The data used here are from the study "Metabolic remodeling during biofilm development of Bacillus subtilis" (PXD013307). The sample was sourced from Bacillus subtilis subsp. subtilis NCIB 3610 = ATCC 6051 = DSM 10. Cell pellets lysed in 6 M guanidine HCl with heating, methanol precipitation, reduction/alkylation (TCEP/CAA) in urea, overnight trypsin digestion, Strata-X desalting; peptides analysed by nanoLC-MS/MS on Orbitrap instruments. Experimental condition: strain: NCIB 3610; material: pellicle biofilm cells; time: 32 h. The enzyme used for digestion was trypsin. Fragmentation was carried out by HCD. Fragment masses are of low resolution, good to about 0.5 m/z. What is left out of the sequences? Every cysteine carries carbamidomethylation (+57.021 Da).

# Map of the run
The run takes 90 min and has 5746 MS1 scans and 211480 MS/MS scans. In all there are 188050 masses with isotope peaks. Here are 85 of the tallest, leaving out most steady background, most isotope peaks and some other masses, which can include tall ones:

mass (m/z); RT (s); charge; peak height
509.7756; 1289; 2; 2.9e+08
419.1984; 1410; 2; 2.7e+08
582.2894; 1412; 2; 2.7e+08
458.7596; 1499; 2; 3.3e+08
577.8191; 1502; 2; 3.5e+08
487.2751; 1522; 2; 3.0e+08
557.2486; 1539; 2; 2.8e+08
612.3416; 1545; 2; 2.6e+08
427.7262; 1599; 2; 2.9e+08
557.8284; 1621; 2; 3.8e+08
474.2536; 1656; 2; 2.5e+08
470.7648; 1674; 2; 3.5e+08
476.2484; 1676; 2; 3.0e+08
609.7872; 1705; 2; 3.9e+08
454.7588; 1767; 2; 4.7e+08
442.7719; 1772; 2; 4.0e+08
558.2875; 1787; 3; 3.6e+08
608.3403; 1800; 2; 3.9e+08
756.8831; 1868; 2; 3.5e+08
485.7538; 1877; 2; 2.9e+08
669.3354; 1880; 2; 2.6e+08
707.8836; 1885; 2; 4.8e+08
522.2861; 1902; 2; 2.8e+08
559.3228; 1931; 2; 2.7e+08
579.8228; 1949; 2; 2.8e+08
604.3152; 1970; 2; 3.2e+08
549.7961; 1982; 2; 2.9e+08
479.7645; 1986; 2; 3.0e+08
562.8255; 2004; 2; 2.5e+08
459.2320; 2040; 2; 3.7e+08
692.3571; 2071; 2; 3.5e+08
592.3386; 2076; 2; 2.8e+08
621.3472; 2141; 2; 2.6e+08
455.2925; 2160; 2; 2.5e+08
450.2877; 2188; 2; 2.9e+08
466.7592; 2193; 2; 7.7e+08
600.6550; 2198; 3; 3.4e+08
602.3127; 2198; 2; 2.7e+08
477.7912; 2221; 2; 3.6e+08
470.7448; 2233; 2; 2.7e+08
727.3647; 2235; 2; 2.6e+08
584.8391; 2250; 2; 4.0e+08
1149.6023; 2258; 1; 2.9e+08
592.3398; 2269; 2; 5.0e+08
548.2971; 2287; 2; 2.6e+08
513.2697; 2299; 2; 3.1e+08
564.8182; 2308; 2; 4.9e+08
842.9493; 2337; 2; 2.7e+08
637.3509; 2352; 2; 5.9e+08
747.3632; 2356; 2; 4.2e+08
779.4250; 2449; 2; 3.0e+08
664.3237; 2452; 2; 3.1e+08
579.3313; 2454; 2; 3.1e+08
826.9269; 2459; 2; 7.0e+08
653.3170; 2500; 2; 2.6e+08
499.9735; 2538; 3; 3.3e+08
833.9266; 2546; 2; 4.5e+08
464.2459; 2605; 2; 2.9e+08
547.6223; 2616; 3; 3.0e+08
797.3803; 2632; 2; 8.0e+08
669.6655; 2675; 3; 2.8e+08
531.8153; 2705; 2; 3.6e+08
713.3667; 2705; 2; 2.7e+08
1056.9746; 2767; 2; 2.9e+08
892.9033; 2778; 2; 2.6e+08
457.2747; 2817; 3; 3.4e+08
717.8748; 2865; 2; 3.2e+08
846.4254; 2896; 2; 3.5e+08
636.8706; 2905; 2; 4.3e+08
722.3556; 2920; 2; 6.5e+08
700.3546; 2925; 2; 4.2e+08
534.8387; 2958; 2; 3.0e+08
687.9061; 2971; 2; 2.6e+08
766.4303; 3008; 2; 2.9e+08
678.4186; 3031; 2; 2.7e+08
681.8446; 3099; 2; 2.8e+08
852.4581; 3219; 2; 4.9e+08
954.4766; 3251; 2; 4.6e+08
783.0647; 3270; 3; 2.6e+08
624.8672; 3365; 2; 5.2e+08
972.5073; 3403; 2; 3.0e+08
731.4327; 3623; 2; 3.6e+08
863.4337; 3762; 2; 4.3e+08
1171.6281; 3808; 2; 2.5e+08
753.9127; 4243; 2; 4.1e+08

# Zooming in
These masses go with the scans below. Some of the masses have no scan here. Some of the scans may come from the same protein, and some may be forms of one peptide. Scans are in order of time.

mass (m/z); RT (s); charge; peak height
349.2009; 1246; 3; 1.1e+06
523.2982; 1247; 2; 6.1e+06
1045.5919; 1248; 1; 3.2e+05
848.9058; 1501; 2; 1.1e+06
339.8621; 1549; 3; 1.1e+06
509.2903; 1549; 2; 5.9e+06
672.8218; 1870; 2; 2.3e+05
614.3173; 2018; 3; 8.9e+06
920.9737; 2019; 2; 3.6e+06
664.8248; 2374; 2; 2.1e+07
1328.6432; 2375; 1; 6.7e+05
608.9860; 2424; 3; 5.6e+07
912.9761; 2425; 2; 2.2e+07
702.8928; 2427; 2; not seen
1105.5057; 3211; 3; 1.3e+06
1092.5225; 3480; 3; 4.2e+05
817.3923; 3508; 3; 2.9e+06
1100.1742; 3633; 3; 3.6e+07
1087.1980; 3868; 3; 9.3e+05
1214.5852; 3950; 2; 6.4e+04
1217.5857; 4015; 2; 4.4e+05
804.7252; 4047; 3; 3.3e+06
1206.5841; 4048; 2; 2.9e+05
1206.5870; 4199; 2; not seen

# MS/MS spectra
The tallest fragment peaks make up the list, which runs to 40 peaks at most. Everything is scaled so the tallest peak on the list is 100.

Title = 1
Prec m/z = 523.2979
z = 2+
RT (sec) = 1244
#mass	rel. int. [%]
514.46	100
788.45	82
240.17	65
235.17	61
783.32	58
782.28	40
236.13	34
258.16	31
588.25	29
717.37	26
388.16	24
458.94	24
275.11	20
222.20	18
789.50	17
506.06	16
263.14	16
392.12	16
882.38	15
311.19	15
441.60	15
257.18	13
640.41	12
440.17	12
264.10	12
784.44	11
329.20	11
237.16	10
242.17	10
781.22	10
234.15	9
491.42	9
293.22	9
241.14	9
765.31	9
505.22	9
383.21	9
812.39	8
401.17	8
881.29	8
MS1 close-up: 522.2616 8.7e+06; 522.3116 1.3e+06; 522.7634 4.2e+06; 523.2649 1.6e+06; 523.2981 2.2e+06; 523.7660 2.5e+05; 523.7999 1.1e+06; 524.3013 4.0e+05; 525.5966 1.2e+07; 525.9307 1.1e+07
Candidate: EKAESILQK
Confidence: high
Protein: Uncharacterized oxidoreductase YkwC (ykwC, O34948)
Annotation: y2+ (275.11), y3+ (388.16), y5+ (588.25), y6+ (717.37), y7+ (788.45), y8++ (458.94), b2+ (258.16), b3+ (329.20), y2-H2O+ (257.18), b2-H2O+ (240.17), b3-H2O+ (311.19), b4-H2O+ (440.17), b8-H2O+ (881.29), b8-NH3+ (882.38), p-H2O++ (514.46), y7+ isotope (789.50)

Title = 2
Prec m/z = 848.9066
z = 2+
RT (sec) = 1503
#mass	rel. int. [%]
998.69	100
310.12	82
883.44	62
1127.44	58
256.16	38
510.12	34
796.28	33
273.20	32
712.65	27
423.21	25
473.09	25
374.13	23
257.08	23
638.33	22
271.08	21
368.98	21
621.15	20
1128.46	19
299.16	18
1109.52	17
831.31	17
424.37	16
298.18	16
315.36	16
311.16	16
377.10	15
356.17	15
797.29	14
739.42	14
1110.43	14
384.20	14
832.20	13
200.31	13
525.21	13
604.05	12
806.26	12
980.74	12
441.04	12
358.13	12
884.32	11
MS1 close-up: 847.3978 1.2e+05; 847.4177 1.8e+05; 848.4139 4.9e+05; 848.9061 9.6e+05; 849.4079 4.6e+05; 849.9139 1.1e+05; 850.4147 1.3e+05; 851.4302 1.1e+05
Candidate: LAAQGEEN(deam)SGTQSIYK
Confidence: fairly high
Protein: Uncharacterized oxidoreductase YkwC (ykwC, O34948)
Annotation: y2+ (310.12), y4+ (510.12), y5+ (638.33), y6+ (739.42), y8+ (883.44), y10+ (1127.44), b3+ (256.16), b4+ (384.20), y10-H2O+ (1109.52), a4+ (356.17), y3+ or b5-H2O+ (423.21), y7+ or b8-H2O+ (796.28), y10+ isotope (1128.46)

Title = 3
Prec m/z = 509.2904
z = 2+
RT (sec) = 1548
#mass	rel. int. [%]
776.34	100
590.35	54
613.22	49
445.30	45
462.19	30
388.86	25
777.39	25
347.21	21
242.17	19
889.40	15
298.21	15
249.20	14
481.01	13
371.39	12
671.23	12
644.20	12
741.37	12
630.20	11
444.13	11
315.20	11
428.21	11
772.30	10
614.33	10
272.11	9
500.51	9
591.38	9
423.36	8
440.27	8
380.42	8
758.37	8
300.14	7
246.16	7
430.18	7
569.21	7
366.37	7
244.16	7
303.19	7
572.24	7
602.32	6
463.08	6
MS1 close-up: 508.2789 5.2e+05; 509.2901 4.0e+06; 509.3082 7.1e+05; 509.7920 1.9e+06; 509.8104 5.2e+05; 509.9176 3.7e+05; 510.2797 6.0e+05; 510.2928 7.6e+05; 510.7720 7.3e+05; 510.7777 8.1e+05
Candidate: GAIWKDTVK
Confidence: high
Protein: Uncharacterized oxidoreductase YkwC (ykwC, O34948)
Annotation: y2+ (246.16), y3+ (347.21), y4+ (462.19), y5+ (590.35), y6+ (776.34), y6++ (388.86), y7+ (889.40), y7++ (445.30), y8++ (481.01), b3+ (242.17), b4+ (428.21), b6+ (671.23), b7+ (772.30), y5-H2O+ (572.24), y6-H2O+ (758.37), p-H2O++ (500.51), y4+ isotope (463.08), y5+ isotope (591.38), y6+ isotope (777.39)

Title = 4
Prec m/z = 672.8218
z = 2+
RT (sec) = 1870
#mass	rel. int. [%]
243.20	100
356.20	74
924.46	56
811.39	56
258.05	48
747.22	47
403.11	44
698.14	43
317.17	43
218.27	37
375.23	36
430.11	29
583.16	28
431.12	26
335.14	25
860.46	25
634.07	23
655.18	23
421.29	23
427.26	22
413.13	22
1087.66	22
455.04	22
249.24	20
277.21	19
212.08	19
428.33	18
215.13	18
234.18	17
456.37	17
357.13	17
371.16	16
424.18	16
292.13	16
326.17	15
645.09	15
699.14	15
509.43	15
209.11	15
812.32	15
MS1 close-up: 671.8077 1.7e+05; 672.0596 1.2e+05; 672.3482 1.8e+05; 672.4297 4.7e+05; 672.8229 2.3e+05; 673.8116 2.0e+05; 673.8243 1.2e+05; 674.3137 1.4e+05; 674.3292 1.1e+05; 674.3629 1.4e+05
Candidate: EGAYLIDM(ox)TTSK
Confidence: high
Protein: Uncharacterized oxidoreductase YkwC (ykwC, O34948)
Annotation: y2+ (234.18), y3+ (335.14), y5+ (583.16), y6+ (698.14), y7+ (811.39), y8+ (924.46), y9+ (1087.66), b3+ (258.05), b4+ (421.29), y3-H2O+ (317.17), b4-H2O+ (403.11), y6+ isotope (699.14), y7+ isotope (812.32)

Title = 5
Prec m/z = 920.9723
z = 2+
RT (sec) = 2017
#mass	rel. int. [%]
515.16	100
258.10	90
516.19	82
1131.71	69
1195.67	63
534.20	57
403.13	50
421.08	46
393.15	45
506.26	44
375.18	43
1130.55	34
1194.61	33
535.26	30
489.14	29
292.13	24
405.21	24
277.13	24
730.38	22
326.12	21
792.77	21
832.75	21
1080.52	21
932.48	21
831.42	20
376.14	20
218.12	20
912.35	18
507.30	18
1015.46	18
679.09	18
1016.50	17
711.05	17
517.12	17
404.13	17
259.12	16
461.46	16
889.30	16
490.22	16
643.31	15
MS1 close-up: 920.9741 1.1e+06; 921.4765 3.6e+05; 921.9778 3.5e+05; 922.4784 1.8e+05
Against scan 4, the neutral mass is about 496.30 Da heavier. Shared peaks include scan 4's b3+ and b4+. Shifted by that mass: scan 4's y2+ to 730.38 (y7+ here), y3+ to 831.42 (y8+ here), y6+ to 1194.61 (y11+ here).
Candidate: EGAYLIDM(ox)TTSKPSLAK
Confidence: high
Protein: Uncharacterized oxidoreductase YkwC (ykwC, O34948)
Annotation: y2+ (218.12), y5+ (515.16), y6+ (643.31), y7+ (730.38), y8+ (831.42), y9+ (932.48), y11+ (1194.61), y13++ (711.05), b3+ (258.10), b4+ (421.08), b5+ (534.20), b4-H2O+ (403.13), a4+ (393.15), b4-H2O+ isotope (404.13)

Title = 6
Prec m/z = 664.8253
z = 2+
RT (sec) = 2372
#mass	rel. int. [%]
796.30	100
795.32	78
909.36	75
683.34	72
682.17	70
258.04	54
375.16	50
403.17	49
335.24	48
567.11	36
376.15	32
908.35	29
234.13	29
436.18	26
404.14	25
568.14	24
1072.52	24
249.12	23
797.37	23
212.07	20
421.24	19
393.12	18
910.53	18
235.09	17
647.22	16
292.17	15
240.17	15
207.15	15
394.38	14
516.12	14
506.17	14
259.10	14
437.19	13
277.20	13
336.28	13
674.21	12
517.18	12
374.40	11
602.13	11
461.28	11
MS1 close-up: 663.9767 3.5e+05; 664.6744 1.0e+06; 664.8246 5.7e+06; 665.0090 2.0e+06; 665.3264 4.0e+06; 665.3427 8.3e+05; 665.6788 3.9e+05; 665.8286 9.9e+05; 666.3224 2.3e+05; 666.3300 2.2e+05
Relative to scan 4, this peptide measures about 15.99 Da lighter. The peaks in common include scan 4's b3+, b4+, y2+ and y3+. Shifted by that mass: that scan's y5+ to 567.11, y6+ to 682.17, y7+ to 795.32, y8+ to 908.35.
Candidate: EGAYLIDMTTSK
Confidence: high
Protein: Uncharacterized oxidoreductase YkwC (ykwC, O34948)
Annotation: y2+ (234.13), y3+ (335.24), y4+ (436.18), y5+ (567.11), y6+ (682.17), y7+ (795.32), y8+ (908.35), b3+ (258.04), b4+ (421.24), b6+ (647.22), b3-H2O+ (240.17), b4-H2O+ (403.17), b5-H2O+ (516.12), a4+ (393.12), a5+ (506.17)

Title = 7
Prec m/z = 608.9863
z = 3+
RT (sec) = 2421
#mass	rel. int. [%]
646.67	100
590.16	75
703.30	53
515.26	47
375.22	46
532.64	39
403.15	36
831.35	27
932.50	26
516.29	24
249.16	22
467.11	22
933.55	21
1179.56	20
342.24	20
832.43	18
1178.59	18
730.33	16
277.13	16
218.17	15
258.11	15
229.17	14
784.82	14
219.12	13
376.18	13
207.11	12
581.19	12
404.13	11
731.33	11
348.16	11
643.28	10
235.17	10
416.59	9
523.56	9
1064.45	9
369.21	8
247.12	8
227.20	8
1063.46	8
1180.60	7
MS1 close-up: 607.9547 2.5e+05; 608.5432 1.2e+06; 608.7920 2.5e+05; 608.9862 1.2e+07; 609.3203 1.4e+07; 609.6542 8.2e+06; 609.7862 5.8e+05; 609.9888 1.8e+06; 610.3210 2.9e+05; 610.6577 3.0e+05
Relative to scan 5, this peptide measures about 15.99 Da lighter. Recurring here: scan 5's b3+, y2+, y5+, y6+, y7+ and y9+. Shifted by that mass, divided by the ion's charge: that scan's y11+ to 1178.59, y13++ to 703.30.
Candidate: EGAYLIDMTTSKPSLAK
Confidence: high
Protein: Uncharacterized oxidoreductase YkwC (ykwC, O34948)
Annotation: y2+ (218.17), y5+ (515.26), y6+ (643.28), y7+ (730.33), y8++ (416.59), y9+ (932.50), y9++ (467.11), y10+ (1063.46), y10++ (532.64), y11+ (1178.59), y11++ (590.16), y12++ (646.67), y13++ (703.30), y14++ (784.82), b3+ (258.11), b4-H2O+ (403.15), y14+++ or y10-H2O++ (523.56), b4-H2O+ isotope (404.13)

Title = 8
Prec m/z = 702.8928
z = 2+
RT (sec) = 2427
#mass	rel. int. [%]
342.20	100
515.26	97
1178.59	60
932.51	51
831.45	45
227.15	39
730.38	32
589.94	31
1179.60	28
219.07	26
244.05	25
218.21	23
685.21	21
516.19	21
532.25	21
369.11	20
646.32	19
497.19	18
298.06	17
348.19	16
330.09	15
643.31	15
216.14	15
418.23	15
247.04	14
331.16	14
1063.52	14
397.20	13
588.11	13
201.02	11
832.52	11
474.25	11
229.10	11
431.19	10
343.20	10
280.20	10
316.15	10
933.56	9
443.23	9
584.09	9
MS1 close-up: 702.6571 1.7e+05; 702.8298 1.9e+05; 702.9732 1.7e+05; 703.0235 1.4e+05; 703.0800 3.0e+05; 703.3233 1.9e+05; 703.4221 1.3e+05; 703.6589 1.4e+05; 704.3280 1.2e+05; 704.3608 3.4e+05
Compared with scan 7, the neutral mass is about 420.17 Da lighter. Shared peaks include scan 7's y6+, y7+, y9+, y10+, y10++, y11+, y11++ and y12++.
Candidate: LIDMTTSKPSLAK
Confidence: high
Protein: Uncharacterized oxidoreductase YkwC (ykwC, O34948)
Annotation: y2+ (218.21), y3+ (331.16), y4+ (418.23), y5+ (515.26), y6+ (643.31), y7+ (730.38), y8+ (831.45), y9+ (932.51), y10+ (1063.52), y10++ (532.25), y11+ (1178.59), y11++ (589.94), y12++ (646.32), b2+ (227.15), b3+ (342.20), y2-NH3+ (201.02), y5-H2O+ (497.19), y5+ isotope (516.19), y8+ isotope (832.52), y9+ isotope (933.56), y11+ isotope (1179.60)

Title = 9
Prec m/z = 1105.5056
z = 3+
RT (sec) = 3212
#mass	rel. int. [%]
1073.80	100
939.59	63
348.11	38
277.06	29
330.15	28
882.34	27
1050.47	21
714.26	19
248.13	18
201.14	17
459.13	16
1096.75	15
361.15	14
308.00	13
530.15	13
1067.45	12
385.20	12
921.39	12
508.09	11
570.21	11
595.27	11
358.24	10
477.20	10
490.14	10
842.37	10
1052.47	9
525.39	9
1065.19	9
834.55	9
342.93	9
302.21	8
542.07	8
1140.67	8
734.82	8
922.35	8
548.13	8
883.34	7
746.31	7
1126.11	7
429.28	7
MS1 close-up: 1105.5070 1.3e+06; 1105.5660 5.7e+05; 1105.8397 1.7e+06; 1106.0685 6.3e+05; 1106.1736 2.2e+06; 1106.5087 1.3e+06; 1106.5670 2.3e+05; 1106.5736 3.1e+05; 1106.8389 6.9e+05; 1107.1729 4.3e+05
Candidate: EAFEACM(ox)PIFSLMGENIQYQGPAGSGQHTK
Confidence: low
Other possibilities: EAFEACMPIFSLM(ox)GENIQYQGPAGSGQHTK, low
Protein: Uncharacterized oxidoreductase YkwC (ykwC, O34948)
Annotation (first sequence): y2+ (248.13), y3+ (385.20), y5+ (570.21), y7+ (714.26), y9+ (882.34), y10+ (939.59), y11+ (1067.45), y20++ (1052.47), b2+ (201.14), b3+ (348.11), b4+ (477.20), b5+ (548.13), y10-H2O+ (921.39), y11-NH3+ (1050.47), b3-H2O+ (330.15), b4-H2O+ (459.13), b5-H2O+ (530.15), y9+ isotope (883.34)

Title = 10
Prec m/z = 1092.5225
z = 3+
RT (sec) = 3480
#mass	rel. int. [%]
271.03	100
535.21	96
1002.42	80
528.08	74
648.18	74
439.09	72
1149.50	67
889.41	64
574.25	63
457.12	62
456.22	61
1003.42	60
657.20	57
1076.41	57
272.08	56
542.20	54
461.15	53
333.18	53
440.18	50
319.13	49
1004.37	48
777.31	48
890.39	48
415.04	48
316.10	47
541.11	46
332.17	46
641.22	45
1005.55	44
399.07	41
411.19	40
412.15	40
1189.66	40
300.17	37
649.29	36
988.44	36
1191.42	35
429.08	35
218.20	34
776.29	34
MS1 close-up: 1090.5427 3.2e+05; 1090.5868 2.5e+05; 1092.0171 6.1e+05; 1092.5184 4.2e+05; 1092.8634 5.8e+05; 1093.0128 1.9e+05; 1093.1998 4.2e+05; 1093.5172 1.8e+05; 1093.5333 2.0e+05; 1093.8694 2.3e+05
Candidate: EADVIITM(ox)VGYPSDVEEVYFGSNGIIENAK
Confidence: fairly high
Protein: Uncharacterized oxidoreductase YkwC (ykwC, O34948)
Annotation: y2+ (218.20), y3+ (332.17), y4+ (461.15), y5+ (574.25), y10+ (1002.42), y11+ (1149.50), b3+ (316.10), b4+ (415.04), b6+ (641.22), b8+ (889.41), b9+ (988.44), y10+ isotope (1003.42)

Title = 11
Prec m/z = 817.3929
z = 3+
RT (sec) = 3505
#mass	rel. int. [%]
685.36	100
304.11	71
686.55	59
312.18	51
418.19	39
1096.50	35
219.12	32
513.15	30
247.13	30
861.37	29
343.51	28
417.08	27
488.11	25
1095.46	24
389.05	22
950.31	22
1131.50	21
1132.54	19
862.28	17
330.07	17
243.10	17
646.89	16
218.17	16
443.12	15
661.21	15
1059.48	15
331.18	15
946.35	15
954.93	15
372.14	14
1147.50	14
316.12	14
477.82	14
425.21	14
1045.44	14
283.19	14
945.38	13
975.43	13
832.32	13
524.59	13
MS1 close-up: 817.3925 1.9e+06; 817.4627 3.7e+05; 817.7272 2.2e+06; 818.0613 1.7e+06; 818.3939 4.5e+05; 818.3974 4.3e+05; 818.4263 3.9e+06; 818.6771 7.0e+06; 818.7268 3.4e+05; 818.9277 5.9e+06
Candidate: DMGIALEEAELMGEEM(ox)PGLSLAK
Confidence: low
Other possibilities: DMGIALEEAELM(ox)GEEMPGLSLAK, low
Protein: Uncharacterized oxidoreductase YkwC (ykwC, O34948)
Annotation (first sequence): y2+ (218.17), y3+ (331.18), y4+ (418.19), y7+ (685.36), y8+ (832.32), y11+ (1147.50), y16++ (861.37), b2+ (247.13), b3+ (304.11), b4+ (417.08), b5+ (488.11), b10+ (1059.48), a2+ (219.12)

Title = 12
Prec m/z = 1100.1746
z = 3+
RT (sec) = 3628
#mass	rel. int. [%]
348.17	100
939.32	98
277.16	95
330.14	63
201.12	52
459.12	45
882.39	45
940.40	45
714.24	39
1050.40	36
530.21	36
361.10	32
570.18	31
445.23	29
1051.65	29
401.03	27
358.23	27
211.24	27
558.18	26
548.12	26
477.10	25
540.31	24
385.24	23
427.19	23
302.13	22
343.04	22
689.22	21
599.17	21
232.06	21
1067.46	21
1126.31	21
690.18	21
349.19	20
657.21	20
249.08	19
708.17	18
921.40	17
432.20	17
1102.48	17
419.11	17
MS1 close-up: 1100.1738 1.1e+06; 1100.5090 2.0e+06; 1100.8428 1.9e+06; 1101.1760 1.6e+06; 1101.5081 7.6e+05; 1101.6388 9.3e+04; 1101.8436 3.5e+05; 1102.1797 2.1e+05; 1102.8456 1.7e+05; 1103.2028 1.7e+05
Candidate: EAFEACMPIFSLMGENIQYQGPAGSGQHTK
Confidence: fairly high
Protein: Uncharacterized oxidoreductase YkwC (ykwC, O34948)
Annotation: y3+ (385.24), y5+ (570.18), y6+ (657.21), y7+ (714.24), y9+ (882.39), y10+ (939.32), y11+ (1067.46), b2+ (201.12), b3+ (348.17), b4+ (477.10), b5+ (548.12), b6+ (708.17), y10-H2O+ (921.40), y11-NH3+ (1050.40), b3-H2O+ (330.14), b4-H2O+ (459.12), b5-H2O+ (530.21), y10+ isotope (940.40)

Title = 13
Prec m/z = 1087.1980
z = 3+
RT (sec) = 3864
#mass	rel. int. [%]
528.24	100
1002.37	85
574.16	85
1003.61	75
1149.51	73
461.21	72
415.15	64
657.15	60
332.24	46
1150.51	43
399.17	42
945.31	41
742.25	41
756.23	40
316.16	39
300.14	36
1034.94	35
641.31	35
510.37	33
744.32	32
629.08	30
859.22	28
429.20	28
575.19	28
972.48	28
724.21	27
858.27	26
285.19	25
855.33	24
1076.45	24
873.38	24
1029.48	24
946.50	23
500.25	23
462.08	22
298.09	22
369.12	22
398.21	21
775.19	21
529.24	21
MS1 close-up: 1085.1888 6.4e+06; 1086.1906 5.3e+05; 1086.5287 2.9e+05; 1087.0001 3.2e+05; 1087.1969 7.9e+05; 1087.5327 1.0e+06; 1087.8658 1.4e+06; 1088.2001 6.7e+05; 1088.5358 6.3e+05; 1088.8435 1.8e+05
Compared with scan 10, this peptide measures about 15.97 Da lighter. Shared peaks include that scan's b3+, b4+, b6+, y3+, y4+, y5+, y10+ and y11+. Shifted by that mass: that scan's b8+ to 873.38, b9+ to 972.48.
Candidate: EADVIITMVGYPSDVEEVYFGSNGIIENAK
Confidence: high
Protein: Uncharacterized oxidoreductase YkwC (ykwC, O34948)
Annotation: y3+ (332.24), y4+ (461.21), y5+ (574.16), y7+ (744.32), y8+ (858.27), y9+ (945.31), y10+ (1002.37), y11+ (1149.51), y19++ (1034.94), b3+ (316.16), b4+ (415.15), b5+ (528.24), b6+ (641.31), b7+ (742.25), b8+ (873.38), b9+ (972.48), b10+ (1029.48), b3-H2O+ (298.09), b7-H2O+ (724.21), b8-H2O+ (855.33), a5+ (500.25), y4+ isotope (462.08), b5+ isotope (529.24), y5+ isotope (575.19), y9+ isotope (946.50), y11+ isotope (1150.51)

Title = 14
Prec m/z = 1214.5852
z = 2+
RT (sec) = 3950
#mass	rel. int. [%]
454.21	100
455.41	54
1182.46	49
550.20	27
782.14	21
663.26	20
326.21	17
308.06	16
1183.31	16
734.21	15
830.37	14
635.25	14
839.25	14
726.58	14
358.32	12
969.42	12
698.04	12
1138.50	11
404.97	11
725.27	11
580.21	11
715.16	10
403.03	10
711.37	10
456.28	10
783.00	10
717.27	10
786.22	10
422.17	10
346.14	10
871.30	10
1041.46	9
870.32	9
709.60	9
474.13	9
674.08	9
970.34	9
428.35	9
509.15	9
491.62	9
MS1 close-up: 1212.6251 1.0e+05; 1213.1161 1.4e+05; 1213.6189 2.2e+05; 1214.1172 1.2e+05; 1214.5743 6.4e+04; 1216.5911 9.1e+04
Candidate: M(ox)CNQIAIAAGMIGVAEAMAYAQK
Confidence: high
Protein: Uncharacterized oxidoreductase YkwC (ykwC, O34948)
Annotation: y3+ (346.14), y4+ (509.15), y5+ (580.21), y6+ (711.37), y11+ (1138.50), b2+ (308.06), b3+ (422.17), b4+ (550.20), b5+ (663.26), b6+ (734.21), b3-NH3+ (404.97), b6-NH3+ (717.27), b7-NH3+ (830.37), a5+ (635.25)

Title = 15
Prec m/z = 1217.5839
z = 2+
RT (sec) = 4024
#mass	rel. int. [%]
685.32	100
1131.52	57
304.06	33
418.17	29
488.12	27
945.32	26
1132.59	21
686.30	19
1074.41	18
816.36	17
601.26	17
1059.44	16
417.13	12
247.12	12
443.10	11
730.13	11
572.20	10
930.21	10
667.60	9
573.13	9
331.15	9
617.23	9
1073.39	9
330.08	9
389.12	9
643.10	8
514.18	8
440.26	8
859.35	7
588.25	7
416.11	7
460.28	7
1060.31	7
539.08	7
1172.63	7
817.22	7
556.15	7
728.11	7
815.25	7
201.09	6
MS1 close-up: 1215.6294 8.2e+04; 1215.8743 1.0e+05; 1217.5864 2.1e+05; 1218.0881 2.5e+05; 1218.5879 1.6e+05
Candidate: DMGIALEEAELMGEEMPGLSLAK
Confidence: high
Protein: Uncharacterized oxidoreductase YkwC (ykwC, O34948)
Annotation: y3+ (331.15), y4+ (418.17), y6+ (588.25), y7+ (685.32), y8+ (816.36), y9+ (945.32), y10+ (1074.41), y11+ (1131.52), b2+ (247.12), b3+ (304.06), b4+ (417.13), b5+ (488.12), b6+ (601.26), b7+ (730.13), b8+ (859.35), b9+ (930.21), b10+ (1059.44), b11+ (1172.63), y2-NH3+ (201.09), y5-NH3+ (514.18), a4+ (389.12), a5+ (460.28), y7+ isotope (686.30), y8+ isotope (817.22), b10+ isotope (1060.31), y11+ isotope (1132.59)

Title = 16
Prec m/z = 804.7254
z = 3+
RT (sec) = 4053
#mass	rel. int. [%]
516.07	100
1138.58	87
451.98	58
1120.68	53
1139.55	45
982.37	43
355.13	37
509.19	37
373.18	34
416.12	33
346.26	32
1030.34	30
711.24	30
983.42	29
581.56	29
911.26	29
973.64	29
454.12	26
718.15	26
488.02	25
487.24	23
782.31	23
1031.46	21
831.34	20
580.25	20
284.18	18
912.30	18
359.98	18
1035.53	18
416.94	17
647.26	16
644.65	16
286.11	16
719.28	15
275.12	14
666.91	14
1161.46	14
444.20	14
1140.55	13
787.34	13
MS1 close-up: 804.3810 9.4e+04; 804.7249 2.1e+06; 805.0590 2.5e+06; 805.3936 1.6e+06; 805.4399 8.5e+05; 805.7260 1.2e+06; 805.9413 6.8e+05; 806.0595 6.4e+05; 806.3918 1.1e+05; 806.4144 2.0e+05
Compared with scan 14, the neutral mass is about 16.00 Da lighter. Shared peaks include that scan's y3+, y4+, y5+, y6+ and y11+. Moved by the same mass: that scan's b5+ to 647.26, b6+ to 718.15.
Candidate: MCNQIAIAAGMIGVAEAMAYAQK
Confidence: high
Protein: Uncharacterized oxidoreductase YkwC (ykwC, O34948)
Annotation: y2+ (275.12), y3+ (346.26), y4+ (509.19), y5+ (580.25), y6+ (711.24), y7+ (782.31), y8+ (911.26), y9+ (982.37), y11+ (1138.58), b5+ (647.26), b6+ (718.15), b7+ (831.34), b7++ (416.12), b9++ (487.24), b10+ (1030.34), b11+ (1161.46), b11++ (581.56), b6+ isotope (719.28), y8+ isotope (912.30), y9+ isotope (983.42), b10+ isotope (1031.46), y11+ isotope (1139.55)

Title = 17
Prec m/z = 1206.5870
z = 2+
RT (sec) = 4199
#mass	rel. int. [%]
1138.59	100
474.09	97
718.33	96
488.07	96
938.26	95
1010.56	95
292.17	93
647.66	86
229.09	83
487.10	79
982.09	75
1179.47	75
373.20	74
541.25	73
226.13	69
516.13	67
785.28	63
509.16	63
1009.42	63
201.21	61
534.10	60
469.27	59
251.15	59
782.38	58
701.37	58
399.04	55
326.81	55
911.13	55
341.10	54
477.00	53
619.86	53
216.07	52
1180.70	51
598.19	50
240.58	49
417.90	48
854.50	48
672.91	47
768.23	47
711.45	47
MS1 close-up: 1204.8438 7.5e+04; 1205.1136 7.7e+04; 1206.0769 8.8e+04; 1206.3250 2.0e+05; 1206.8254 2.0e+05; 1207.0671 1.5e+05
Same neutral mass as scan 16, in a different charge state, but 2 min later. Shared peaks include that scan's b6+, y4+, y6+, y7+ and y11+.
Candidate: MCNQIAIAAGMIGVAEAMAYAQK
Confidence: fairly high
Protein: Uncharacterized oxidoreductase YkwC (ykwC, O34948)
Annotation: y4+ (509.16), y6+ (711.45), y7+ (782.38), y11+ (1138.59), b2+ (292.17), b4+ (534.10), b6+ (718.33), b4-H2O+ (516.13), b6-NH3+ (701.37)

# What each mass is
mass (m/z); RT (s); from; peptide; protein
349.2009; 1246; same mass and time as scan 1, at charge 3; EKAESILQK; ykwC
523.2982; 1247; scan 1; EKAESILQK; ykwC
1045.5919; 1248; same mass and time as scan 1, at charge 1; EKAESILQK; ykwC
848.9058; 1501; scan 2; LAAQGEEN(deam)SGTQSIYK; ykwC
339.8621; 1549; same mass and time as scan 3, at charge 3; GAIWKDTVK; ykwC
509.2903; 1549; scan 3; GAIWKDTVK; ykwC
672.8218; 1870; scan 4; EGAYLIDM(ox)TTSK; ykwC
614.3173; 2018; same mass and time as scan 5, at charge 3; EGAYLIDM(ox)TTSKPSLAK; ykwC
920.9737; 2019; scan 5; EGAYLIDM(ox)TTSKPSLAK; ykwC
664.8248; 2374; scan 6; EGAYLIDMTTSK; ykwC
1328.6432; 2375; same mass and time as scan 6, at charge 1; EGAYLIDMTTSK; ykwC
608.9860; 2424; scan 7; EGAYLIDMTTSKPSLAK; ykwC
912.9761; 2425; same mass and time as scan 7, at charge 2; EGAYLIDMTTSKPSLAK; ykwC
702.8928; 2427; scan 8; LIDMTTSKPSLAK; ykwC
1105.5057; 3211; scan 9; EAFEACM(ox)PIFSLMGENIQYQGPAGSGQHTK (site uncertain); ykwC
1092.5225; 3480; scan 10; EADVIITM(ox)VGYPSDVEEVYFGSNGIIENAK; ykwC
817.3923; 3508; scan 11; DMGIALEEAELMGEEM(ox)PGLSLAK (site uncertain); ykwC
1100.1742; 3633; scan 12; EAFEACMPIFSLMGENIQYQGPAGSGQHTK; ykwC
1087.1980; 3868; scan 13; EADVIITMVGYPSDVEEVYFGSNGIIENAK; ykwC
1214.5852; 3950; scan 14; M(ox)CNQIAIAAGMIGVAEAMAYAQK; ykwC
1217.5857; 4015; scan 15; DMGIALEEAELMGEEMPGLSLAK; ykwC
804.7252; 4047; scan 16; MCNQIAIAAGMIGVAEAMAYAQK; ykwC
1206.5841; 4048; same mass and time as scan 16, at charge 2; MCNQIAIAAGMIGVAEAMAYAQK; ykwC
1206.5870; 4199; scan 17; MCNQIAIAAGMIGVAEAMAYAQK; ykwC

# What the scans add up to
- Scans 1, 2, 3, 4, 5, 6, 7, 8, 9, 10, 11, 12, 13, 14, 15, 16 and 17: 10 peptides of Uncharacterized oxidoreductase YkwC (ykwC, O34948). These scans cover residues 36-53, 58-104, 143-195, 241-263 and 269-284 of its 288 residues.